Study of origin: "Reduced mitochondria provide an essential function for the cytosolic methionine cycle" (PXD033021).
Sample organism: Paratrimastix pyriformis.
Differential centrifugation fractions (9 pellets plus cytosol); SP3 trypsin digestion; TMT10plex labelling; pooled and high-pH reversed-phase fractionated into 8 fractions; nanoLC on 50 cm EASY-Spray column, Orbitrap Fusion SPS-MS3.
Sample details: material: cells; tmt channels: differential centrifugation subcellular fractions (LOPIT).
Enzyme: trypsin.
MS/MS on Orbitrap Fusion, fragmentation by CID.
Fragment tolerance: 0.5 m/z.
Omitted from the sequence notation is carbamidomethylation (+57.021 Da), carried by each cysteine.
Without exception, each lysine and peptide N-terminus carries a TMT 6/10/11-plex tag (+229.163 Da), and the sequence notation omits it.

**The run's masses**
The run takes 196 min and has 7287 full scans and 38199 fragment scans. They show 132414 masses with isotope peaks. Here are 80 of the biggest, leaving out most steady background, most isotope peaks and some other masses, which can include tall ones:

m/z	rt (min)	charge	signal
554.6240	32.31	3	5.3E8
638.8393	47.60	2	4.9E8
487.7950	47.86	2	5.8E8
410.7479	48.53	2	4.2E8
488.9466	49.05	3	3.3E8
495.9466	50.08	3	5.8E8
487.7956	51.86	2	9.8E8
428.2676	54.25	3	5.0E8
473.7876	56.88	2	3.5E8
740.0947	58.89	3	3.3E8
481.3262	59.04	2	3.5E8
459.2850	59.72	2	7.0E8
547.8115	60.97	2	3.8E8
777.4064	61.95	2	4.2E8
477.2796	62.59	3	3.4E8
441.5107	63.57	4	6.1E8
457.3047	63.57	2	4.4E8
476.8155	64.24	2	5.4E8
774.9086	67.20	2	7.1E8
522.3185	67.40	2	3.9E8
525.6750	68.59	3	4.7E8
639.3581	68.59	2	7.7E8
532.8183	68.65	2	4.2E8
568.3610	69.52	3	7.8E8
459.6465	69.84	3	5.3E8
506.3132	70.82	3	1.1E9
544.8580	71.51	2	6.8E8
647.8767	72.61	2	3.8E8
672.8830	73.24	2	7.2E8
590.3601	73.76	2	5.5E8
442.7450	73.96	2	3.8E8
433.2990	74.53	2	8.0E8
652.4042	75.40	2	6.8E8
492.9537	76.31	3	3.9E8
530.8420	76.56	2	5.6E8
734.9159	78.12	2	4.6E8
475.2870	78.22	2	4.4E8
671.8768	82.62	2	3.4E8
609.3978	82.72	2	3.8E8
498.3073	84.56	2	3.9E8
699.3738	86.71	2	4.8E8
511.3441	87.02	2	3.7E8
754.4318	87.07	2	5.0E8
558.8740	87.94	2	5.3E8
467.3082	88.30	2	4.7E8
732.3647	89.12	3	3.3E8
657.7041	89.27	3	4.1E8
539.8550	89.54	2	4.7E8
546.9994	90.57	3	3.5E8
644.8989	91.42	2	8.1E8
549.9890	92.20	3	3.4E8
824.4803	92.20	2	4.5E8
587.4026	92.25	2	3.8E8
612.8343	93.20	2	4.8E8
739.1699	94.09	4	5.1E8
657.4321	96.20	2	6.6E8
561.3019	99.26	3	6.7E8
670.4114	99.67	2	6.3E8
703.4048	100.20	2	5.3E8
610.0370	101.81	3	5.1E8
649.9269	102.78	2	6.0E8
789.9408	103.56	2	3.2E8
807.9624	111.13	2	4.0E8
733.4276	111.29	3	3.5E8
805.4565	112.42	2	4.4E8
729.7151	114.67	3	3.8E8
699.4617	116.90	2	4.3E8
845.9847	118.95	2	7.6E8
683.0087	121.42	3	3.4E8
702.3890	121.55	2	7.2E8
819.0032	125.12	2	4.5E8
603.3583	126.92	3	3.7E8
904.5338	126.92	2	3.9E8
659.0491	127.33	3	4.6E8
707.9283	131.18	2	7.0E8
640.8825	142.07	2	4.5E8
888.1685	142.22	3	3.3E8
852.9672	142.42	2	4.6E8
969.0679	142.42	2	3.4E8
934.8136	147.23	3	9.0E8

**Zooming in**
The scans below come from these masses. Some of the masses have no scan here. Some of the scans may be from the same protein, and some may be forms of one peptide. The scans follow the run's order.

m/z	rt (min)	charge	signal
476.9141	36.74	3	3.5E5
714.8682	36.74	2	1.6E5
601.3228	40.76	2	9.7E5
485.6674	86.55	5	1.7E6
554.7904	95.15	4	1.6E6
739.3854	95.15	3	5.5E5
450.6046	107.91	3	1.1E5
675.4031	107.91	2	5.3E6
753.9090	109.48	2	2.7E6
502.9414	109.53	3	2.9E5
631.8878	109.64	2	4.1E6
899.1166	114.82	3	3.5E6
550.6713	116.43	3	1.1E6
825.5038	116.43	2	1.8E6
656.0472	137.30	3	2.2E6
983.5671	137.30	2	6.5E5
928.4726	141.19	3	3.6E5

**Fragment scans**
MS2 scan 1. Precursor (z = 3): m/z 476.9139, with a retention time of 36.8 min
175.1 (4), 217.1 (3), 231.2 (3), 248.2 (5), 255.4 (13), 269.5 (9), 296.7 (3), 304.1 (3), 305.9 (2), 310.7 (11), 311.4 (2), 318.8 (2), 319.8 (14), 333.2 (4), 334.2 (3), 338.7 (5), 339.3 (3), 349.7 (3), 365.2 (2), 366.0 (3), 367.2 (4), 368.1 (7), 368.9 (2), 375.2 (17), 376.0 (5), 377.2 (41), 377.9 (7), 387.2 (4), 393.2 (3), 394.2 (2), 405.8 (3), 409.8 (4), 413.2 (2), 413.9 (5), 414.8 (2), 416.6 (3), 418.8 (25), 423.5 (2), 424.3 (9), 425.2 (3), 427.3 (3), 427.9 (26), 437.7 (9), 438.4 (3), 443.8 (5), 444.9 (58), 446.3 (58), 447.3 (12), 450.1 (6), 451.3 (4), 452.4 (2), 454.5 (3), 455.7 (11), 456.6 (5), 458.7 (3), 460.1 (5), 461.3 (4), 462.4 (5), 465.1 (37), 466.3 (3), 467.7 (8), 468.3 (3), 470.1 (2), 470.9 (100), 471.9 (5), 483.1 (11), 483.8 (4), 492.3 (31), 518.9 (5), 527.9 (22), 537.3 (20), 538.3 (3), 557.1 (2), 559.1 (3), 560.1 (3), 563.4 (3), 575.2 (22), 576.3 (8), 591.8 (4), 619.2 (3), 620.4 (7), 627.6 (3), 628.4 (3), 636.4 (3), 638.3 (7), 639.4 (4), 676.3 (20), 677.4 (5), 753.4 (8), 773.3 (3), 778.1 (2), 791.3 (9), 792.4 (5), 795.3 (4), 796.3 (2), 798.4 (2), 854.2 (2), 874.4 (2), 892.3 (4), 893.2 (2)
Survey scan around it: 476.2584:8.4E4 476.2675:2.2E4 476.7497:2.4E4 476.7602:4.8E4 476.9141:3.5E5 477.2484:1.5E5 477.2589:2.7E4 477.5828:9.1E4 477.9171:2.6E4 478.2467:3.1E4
Rank 1: HGLTDTEAAER
Chance of being right: 99%
Other candidates: nothing close
Protein: Ion-transporting P-type ATPase (PAPYR_1579, A0ABQ8USS9)
Annotation:
175.1,y1+
304.1,y2+
375.2,y3+
446.3,y4+
575.2,y5+
676.3,y6+
338.7,y6++
791.3,y7+
892.3,y8+
367.2,b1+
424.3,b2+
537.3,b3+
269.5,b3++
638.3,b4+
319.8,b4++
753.4,b5+
377.2,b5++
427.9,b6++
492.3,b7++
527.9,b8++
437.7,y8-H2O++
620.4,b4-H2O+
418.8,b6-H2O++
470.9,prec-H2O+++
376.0,y3+ iso1
425.2,b2+ iso1
447.3,y4+ iso1
538.3,b3+ iso1
576.3,y5+ iso1
639.4,b4+ iso1
677.4,y6+ iso1
792.4,y7+ iso1
893.2,y8+ iso1

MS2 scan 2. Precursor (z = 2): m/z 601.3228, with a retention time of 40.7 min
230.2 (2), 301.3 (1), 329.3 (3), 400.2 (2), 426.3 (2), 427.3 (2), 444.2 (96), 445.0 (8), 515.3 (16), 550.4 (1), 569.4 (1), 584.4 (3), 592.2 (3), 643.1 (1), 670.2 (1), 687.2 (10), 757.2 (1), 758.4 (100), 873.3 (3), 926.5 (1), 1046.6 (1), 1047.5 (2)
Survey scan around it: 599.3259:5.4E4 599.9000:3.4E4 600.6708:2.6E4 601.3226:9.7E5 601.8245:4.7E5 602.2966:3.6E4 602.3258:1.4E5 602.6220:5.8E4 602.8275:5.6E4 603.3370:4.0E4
Rank 1: VADQDPATR
Chance of being right: 99%
Other candidates: nothing close
Protein: U3 small nucleolar RNA-associated protein 6 (PAPYR_1408, A0ABQ8USW3)
Annotation:
444.2,y4+
687.2,y6+
873.3,y8+
329.3,b1+
515.3,b3+
758.4,b5+
926.5,b7+
427.3,y4-NH3+
592.2,prec-H2O++
445.0,y4+ iso1

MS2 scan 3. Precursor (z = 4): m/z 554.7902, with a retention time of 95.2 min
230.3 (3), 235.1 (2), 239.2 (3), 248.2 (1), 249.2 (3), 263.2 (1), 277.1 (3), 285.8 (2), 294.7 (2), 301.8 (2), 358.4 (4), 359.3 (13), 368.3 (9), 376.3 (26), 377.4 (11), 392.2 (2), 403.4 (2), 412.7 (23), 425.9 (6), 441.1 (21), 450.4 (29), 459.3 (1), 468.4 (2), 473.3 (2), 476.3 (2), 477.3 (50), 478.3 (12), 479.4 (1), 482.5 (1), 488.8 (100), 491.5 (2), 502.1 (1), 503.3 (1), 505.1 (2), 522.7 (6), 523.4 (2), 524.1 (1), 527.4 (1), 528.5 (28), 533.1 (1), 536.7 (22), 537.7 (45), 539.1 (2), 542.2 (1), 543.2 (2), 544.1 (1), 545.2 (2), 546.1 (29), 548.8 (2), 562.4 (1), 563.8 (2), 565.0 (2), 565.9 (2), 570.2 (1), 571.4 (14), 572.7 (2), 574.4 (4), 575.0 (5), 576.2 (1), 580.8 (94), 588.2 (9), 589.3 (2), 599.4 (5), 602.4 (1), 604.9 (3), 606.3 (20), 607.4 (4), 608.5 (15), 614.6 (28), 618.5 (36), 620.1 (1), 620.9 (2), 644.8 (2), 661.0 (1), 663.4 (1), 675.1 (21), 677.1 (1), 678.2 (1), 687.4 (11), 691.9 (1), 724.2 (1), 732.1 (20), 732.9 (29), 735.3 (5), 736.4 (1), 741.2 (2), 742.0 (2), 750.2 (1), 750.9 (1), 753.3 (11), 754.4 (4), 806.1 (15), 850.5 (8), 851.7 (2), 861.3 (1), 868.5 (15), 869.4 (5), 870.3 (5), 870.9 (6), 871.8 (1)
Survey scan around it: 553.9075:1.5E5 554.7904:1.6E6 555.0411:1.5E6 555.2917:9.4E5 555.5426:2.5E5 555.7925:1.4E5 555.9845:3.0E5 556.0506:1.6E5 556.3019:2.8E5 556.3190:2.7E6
Rank 1: TRDDFAHYIDFETK
Chance of being right: 99%
Other candidates: nothing close
Protein: U3 small nucleolar RNA-associated protein 6 (PAPYR_1408, A0ABQ8USW3)
Annotation:
376.3,y1+
477.3,y2+
606.3,y3+
753.3,y4+
868.5,y5+
572.7,y7++
536.7,b7++
618.5,b8++
412.7,b8+++
675.1,b9++
450.4,b9+++
732.1,b10++
488.8,b10+++
806.1,b11++
537.7,b11+++
580.8,b12+++
614.6,b13+++
735.3,y4-H2O+
574.4,a3+
359.3,b4++ or y1-NH3+
478.3,y2+ iso1
607.4,y3+ iso1
736.4,y4-H2O+ iso1
754.4,y4+ iso1
869.4,y5+ iso1

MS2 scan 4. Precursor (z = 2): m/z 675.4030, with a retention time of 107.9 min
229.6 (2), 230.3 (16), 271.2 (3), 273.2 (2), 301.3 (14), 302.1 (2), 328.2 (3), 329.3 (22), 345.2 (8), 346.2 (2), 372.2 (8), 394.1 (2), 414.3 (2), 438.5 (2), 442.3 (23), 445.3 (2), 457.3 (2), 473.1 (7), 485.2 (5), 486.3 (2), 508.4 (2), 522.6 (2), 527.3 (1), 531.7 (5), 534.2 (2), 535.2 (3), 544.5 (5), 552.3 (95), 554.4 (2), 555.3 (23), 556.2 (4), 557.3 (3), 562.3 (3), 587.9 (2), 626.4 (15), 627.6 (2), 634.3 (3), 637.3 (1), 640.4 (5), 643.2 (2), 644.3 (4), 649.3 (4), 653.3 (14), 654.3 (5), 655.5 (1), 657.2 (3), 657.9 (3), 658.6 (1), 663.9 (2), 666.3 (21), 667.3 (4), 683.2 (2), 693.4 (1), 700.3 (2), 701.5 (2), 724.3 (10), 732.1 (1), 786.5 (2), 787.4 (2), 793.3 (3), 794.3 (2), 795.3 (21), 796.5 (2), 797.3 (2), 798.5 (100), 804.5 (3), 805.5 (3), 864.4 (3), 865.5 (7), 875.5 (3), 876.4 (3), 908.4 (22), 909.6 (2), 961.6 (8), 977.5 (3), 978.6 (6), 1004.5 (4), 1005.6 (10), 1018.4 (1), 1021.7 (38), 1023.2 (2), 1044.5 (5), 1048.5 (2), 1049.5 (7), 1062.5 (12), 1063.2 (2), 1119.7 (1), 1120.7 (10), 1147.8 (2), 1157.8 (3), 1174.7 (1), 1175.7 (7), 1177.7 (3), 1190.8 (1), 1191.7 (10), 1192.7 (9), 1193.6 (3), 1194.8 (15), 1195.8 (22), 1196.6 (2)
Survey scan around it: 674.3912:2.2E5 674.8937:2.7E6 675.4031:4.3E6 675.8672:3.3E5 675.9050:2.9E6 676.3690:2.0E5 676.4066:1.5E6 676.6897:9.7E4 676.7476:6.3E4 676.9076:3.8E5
Rank 1: VLLAGDYTLR
Chance of being right: 99%
Other candidates: nothing close
Protein: U3 small nucleolar RNA-associated protein 6 (PAPYR_1408, A0ABQ8USW3)
Annotation:
552.3,y4+
724.3,y6+
795.3,y7+
908.4,y8+
1021.7,y9+
329.3,b1+
442.3,b2+
555.3,b3+
626.4,b4+
798.5,b6+
961.6,b7+
1062.5,b8+
1175.7,b9+
271.2,y2-NH3+
372.2,y3-NH3+
534.2,y4-H2O+
649.3,y5-H2O+
1004.5,y9-NH3+
1044.5,b8-H2O+
301.3,a1+
414.3,a2+
666.3,prec-H2O++
556.2,b3+ iso1
796.5,y7+ iso1
909.6,y8+ iso1

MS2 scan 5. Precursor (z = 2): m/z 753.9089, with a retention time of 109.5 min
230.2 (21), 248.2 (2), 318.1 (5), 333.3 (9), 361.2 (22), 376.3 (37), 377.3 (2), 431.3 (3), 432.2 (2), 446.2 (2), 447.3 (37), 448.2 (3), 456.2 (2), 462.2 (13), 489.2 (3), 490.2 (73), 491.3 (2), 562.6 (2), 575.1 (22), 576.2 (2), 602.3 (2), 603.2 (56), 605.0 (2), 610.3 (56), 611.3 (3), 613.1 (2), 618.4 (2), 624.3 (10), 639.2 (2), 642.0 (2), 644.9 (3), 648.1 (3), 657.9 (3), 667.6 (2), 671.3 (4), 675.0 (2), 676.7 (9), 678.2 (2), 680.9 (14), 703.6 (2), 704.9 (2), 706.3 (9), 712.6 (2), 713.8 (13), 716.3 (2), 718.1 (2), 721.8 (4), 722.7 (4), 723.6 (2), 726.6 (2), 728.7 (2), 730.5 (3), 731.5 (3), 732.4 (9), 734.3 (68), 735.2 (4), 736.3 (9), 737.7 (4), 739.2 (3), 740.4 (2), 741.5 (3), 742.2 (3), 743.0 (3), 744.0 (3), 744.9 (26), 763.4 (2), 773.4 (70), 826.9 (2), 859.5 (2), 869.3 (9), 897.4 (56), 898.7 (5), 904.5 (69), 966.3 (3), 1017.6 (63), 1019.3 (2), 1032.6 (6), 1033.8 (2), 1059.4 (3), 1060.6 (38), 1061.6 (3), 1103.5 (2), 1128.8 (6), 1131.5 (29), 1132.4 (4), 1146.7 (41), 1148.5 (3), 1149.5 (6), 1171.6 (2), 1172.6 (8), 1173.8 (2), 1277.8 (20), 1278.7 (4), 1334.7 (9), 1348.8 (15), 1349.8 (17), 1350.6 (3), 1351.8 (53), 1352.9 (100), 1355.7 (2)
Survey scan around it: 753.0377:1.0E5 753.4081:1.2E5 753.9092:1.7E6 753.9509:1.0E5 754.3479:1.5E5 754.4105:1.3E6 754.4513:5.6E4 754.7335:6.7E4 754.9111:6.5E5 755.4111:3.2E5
Rank 1: MELMYYAK
Chance of being right: 99%
Other candidates: nothing close
Protein: U3 small nucleolar RNA-associated protein 6 (PAPYR_1408, A0ABQ8USW3)
Annotation:
376.3,y1+
447.3,y2+
610.3,y3+
773.4,y4+
904.5,y5+
1017.6,y6+
1146.7,y7+
361.2,b1+
490.2,b2+
603.2,b3+
734.3,b4+
897.4,b5+
1060.6,b6+
1131.5,b7+
716.3,b4-H2O+
333.3,a1+
462.2,a2+
706.3,a4+
1103.5,a7+
744.9,prec-H2O++
377.3,y1+ iso1
448.2,y2+ iso1
491.3,b2+ iso1
611.3,y3+ iso1
735.2,b4+ iso1
1061.6,b6+ iso1
1132.4,b7+ iso1

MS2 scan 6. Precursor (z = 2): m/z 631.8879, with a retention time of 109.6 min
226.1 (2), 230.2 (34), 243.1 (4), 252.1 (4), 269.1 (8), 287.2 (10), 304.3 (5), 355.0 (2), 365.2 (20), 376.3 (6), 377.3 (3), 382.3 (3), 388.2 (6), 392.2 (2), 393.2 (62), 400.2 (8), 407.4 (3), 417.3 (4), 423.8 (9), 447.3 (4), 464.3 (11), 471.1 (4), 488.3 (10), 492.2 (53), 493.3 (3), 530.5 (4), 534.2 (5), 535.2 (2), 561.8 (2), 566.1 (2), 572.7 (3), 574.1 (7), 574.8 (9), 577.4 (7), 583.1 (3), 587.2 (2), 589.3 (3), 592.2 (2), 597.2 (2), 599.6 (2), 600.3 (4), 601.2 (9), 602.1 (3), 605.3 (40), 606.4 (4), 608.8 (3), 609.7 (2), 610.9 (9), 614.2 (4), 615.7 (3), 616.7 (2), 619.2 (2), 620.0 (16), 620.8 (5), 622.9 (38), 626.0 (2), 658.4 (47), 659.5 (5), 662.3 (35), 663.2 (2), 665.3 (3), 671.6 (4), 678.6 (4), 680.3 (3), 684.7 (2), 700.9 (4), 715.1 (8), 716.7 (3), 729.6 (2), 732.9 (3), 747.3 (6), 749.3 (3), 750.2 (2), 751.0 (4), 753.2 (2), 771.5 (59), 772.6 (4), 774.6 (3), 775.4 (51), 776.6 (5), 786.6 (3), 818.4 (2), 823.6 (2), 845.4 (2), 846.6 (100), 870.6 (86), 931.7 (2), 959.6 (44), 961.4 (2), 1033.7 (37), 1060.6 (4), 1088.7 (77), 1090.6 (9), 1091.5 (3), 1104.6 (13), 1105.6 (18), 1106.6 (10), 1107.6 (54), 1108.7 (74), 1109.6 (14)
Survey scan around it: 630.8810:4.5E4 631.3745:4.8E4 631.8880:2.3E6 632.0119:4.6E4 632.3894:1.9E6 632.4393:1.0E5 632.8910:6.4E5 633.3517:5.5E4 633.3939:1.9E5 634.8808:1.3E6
Rank 1: YVLGLAIER
Chance of being right: 99%
Other candidates: nothing close
Protein: U3 small nucleolar RNA-associated protein 6 (PAPYR_1408, A0ABQ8USW3)
Annotation:
304.3,y2+
417.3,y3+
488.3,y4+
601.2,y5+
658.4,y6+
771.5,y7+
870.6,y8+
393.2,b1+
492.2,b2+
605.3,b3+
662.3,b4+
775.4,b5+
846.6,b6+
959.6,b7+
1088.7,b8+
287.2,y2-NH3+
400.2,y3-NH3+
365.2,a1+
464.3,a2+
577.4,a3+
622.9,prec-H2O++
493.3,b2+ iso1
602.1,y5+ iso1
606.4,b3+ iso1
659.5,y6+ iso1
663.2,b4+ iso1
772.6,y7+ iso1

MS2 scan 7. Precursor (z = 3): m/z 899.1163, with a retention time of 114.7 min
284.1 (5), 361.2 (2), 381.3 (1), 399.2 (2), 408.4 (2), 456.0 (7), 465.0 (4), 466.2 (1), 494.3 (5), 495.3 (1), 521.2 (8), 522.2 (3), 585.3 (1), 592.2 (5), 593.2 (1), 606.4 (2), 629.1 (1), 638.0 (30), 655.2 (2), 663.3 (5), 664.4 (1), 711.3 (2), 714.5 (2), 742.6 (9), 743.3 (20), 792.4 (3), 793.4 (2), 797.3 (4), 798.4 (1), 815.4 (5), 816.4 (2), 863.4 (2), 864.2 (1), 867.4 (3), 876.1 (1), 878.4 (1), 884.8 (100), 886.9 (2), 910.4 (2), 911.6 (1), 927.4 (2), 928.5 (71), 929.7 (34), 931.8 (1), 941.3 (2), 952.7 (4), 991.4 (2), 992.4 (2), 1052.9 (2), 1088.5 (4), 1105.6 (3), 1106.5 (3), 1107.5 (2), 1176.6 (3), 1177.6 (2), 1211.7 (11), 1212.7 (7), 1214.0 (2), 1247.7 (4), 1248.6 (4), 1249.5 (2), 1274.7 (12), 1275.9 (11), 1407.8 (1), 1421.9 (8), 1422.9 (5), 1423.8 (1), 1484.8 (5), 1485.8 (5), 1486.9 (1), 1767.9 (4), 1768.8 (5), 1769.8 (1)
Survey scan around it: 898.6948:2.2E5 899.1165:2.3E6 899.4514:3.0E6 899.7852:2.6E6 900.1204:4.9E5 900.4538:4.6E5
Rank 1: LGGQETIPGEPLPADQAEAACWR
Chance of being right: 99%
Other candidates: nothing close
Protein: U3 small nucleolar RNA-associated protein 6 (PAPYR_1408, A0ABQ8USW3)
Annotation:
361.2,y2+
521.2,y3+
592.2,y4+
663.3,y5+
792.4,y6+
863.4,y7+
1106.5,y9+
1274.7,y11+
638.0,y11++
1484.8,y13+
743.3,y13++
1767.9,y16+
884.8,y16++
714.5,b5+
815.4,b6+
928.5,b7+
1211.7,b10+
1421.9,b12+
711.3,b12++
952.7,b17++
1052.9,b19++
797.3,b6-H2O+
910.4,b7-H2O+
522.2,y3+ iso1
593.2,y4+ iso1
664.4,y5+ iso1
793.4,y6+ iso1
798.4,b6-H2O+ iso1
816.4,b6+ iso1
864.2,y7+ iso1
911.6,b7-H2O+ iso1
929.7,b7+ iso1
1107.5,y9+ iso1
1212.7,b10+ iso1
1422.9,b12+ iso1
1485.8,y13+ iso1

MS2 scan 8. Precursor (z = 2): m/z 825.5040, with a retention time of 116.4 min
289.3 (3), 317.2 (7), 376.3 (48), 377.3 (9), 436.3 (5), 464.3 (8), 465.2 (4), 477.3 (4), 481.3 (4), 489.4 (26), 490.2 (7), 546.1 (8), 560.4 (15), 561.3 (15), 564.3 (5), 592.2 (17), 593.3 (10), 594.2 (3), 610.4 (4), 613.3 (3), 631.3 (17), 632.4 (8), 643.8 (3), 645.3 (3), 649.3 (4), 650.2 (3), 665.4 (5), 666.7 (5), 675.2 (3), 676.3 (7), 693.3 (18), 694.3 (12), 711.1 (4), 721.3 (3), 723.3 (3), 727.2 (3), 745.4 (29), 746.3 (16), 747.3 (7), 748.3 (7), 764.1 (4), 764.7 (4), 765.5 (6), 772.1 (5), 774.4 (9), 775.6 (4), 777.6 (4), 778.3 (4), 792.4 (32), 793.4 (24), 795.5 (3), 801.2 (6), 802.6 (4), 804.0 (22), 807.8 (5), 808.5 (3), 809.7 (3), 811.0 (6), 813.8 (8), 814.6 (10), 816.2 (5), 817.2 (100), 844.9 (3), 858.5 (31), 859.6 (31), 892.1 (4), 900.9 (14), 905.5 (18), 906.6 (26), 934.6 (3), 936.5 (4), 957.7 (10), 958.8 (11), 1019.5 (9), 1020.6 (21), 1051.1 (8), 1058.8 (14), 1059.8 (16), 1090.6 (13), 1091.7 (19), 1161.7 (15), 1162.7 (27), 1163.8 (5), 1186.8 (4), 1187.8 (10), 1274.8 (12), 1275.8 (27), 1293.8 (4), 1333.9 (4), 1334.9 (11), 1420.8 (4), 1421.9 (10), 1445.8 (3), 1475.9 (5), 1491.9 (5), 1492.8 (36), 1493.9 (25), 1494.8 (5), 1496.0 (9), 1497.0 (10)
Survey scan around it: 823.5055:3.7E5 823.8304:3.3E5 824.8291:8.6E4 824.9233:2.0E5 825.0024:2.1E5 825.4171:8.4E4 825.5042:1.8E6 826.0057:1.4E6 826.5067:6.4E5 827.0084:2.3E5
Rank 1: SFQTVLNAAIK
Chance of being right: 99%
Other candidates: nothing close
Protein: Amino acid abc transporter (PAPYR_7863, A0ABQ8UC25)
Annotation:
376.3,y1+
489.4,y2+
560.4,y3+
631.3,y4+
745.4,y5+
858.5,y6+
957.7,y7+
1058.8,y8+
1333.9,y10+
317.2,b1+
464.3,b2+
592.2,b3+
693.3,b4+
792.4,b5+
905.5,b6+
1019.5,b7+
1090.6,b8+
1161.7,b9+
1274.8,b10+
676.3,b4-NH3+
774.4,b5-H2O+
289.3,a1+
436.3,a2+
564.3,a3+
665.4,a4+
377.3,y1+ iso1
490.2,y2+ iso1
632.4,y4+ iso1
746.3,y5+ iso1
775.6,b5-H2O+ iso1

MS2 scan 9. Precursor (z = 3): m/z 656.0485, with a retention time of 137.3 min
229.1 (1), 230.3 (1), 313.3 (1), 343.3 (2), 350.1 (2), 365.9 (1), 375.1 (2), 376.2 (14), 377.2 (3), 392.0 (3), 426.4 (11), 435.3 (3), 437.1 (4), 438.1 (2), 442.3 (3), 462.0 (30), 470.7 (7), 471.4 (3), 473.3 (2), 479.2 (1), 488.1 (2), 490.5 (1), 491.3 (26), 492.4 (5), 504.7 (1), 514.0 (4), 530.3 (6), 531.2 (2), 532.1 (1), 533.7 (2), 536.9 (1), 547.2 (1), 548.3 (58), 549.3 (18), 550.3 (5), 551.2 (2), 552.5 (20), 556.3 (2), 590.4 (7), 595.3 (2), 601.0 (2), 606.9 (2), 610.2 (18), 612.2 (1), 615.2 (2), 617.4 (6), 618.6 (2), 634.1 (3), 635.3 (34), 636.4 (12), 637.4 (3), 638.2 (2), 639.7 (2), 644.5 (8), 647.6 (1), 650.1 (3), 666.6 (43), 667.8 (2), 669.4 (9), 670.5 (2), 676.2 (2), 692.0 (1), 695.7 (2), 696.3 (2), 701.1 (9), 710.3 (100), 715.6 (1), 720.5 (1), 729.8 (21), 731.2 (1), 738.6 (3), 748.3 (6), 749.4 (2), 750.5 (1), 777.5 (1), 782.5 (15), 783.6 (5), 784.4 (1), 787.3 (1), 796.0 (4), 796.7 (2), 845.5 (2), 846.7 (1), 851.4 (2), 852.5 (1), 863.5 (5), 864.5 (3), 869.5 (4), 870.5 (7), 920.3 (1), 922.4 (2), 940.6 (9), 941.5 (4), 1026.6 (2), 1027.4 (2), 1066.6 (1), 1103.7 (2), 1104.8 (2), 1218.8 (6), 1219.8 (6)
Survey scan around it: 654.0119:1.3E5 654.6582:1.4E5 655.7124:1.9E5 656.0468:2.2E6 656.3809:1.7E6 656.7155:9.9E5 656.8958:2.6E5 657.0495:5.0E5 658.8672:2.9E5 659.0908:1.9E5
Rank 1: IVGGLLSAYDLSGDK
Chance of being right: 99%
Other candidates: nothing close
Protein: alpha-1,2-Mannosidase (PAPYR_5168, A0ABQ8UN36)
Annotation:
376.2,y1+
491.3,y2+
548.3,y3+
635.3,y4+
748.3,y5+
863.5,y6+
1026.6,y7+
514.0,y7++
343.3,b1+
442.3,b2+
556.3,b4+
669.4,b5+
782.5,b6+
869.5,b7+
435.3,b7++
940.6,b8+
470.7,b8++
1103.7,b9+
552.5,b9++
1218.8,b10+
610.2,b10++
666.6,b11++
710.3,b12++
738.6,b13++
796.0,b14++
530.3,y3-H2O+
617.4,y4-H2O+
426.4,b7-H2O++
462.0,b8-H2O++
701.1,b12-H2O++
377.2,y1+ iso1
492.4,y2+ iso1
531.2,y3-H2O+ iso1
636.4,y4+ iso1
670.5,b5+ iso1
749.4,y5+ iso1
783.6,b6+ iso1
864.5,y6+ iso1
941.5,b8+ iso1
1027.4,y7+ iso1
1104.8,b9+ iso1

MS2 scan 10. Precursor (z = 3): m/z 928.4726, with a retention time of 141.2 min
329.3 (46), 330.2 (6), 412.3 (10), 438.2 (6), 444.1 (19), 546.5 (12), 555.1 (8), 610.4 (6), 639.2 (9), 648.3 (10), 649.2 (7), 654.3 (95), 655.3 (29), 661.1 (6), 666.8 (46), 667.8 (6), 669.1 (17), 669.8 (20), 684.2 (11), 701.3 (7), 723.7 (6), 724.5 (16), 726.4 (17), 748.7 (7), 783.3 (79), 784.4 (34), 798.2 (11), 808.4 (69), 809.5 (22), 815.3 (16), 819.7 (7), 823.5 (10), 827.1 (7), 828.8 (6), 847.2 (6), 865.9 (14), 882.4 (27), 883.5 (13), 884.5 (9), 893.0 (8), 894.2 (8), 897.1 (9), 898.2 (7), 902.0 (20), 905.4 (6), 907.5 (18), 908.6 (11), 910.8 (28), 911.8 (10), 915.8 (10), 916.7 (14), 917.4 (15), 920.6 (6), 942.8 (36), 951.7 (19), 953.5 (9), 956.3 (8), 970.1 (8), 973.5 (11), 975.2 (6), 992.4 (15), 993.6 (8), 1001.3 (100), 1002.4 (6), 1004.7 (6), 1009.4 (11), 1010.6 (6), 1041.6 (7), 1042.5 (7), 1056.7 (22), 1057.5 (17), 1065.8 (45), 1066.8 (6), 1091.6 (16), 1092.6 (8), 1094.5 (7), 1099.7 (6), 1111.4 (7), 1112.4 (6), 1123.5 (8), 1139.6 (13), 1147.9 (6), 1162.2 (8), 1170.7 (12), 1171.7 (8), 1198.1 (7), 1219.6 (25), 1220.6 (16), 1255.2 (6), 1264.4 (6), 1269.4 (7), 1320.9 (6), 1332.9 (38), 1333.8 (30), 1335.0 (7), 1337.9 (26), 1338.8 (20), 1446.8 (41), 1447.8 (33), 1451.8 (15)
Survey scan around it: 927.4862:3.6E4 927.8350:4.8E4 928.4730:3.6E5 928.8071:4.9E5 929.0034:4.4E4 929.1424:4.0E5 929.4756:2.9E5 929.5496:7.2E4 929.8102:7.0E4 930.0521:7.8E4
Rank 1: VFTACPWQINPEGTAVEPLDPGR
Chance of being right: 99%
Other candidates: nothing close
Protein: Ion-transporting P-type ATPase (PAPYR_1579, A0ABQ8USS9)
Annotation:
444.1,y4+
654.3,y6+
882.4,y8+
953.5,y9+
1111.4,y11+
669.8,y13++
1451.8,y14+
726.4,y14++
847.2,y16++
648.3,b4+
808.4,b5+
905.4,b6+
1091.6,b7+
1219.6,b8+
1332.9,b9+
1446.8,b10+
865.9,b13++
915.8,b14++
951.7,b15++
1001.3,b16++
1065.8,b17++
1170.7,b19++
942.8,b15-H2O++
1056.7,b17-H2O++
329.3,y3+ or b1+
783.3,y7+ or y15++
655.3,y6+ iso1
809.5,b5+ iso1
883.5,y8+ iso1
1092.6,b7+ iso1
1112.4,y11+ iso1
1220.6,b8+ iso1
1333.8,b9+ iso1
1447.8,b10+ iso1

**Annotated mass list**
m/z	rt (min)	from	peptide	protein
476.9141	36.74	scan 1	HGLTDTEAAER	Ion-transporting P-type ATPase (A0ABQ8USS9)
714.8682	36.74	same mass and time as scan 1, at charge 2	HGLTDTEAAER	Ion-transporting P-type ATPase (A0ABQ8USS9)
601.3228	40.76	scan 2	VADQDPATR	U3 small nucleolar RNA-associated protein 6 (A0ABQ8USW3)
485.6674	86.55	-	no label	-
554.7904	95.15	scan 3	TRDDFAHYIDFETK	U3 small nucleolar RNA-associated protein 6 (A0ABQ8USW3)
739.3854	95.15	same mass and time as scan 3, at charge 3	TRDDFAHYIDFETK	U3 small nucleolar RNA-associated protein 6 (A0ABQ8USW3)
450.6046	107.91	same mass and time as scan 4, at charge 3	VLLAGDYTLR	U3 small nucleolar RNA-associated protein 6 (A0ABQ8USW3)
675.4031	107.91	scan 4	VLLAGDYTLR	U3 small nucleolar RNA-associated protein 6 (A0ABQ8USW3)
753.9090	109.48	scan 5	MELMYYAK	U3 small nucleolar RNA-associated protein 6 (A0ABQ8USW3)
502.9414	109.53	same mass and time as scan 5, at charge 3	MELMYYAK	U3 small nucleolar RNA-associated protein 6 (A0ABQ8USW3)
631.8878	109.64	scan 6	YVLGLAIER	U3 small nucleolar RNA-associated protein 6 (A0ABQ8USW3)
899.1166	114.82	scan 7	LGGQETIPGEPLPADQAEAACWR	U3 small nucleolar RNA-associated protein 6 (A0ABQ8USW3)
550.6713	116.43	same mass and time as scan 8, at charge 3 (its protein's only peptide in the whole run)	SFQTVLNAAIK	Amino acid abc transporter (A0ABQ8UC25) (rests on one peptide)
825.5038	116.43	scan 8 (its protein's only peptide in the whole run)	SFQTVLNAAIK	Amino acid abc transporter (A0ABQ8UC25) (rests on one peptide)
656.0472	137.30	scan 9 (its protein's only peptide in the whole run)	IVGGLLSAYDLSGDK	alpha-1,2-Mannosidase (A0ABQ8UN36) (rests on one peptide)
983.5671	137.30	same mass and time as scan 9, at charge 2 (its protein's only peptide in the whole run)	IVGGLLSAYDLSGDK	alpha-1,2-Mannosidase (A0ABQ8UN36) (rests on one peptide)
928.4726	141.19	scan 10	VFTACPWQINPEGTAVEPLDPGR	Ion-transporting P-type ATPase (A0ABQ8USS9)

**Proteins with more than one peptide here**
- Scans 1 and 10: 2 peptides of Ion-transporting P-type ATPase (PAPYR_1579, A0ABQ8USS9). These scans cover residues 32-42 and 612-634 of its 1177 residues.
- Scans 2, 3, 4, 5, 6 and 7: 6 peptides of U3 small nucleolar RNA-associated protein 6 (PAPYR_1408, A0ABQ8USW3). These scans cover residues 52-65, 184-191, 235-244, 369-391, 475-483 and 659-667 of its 1000 residues.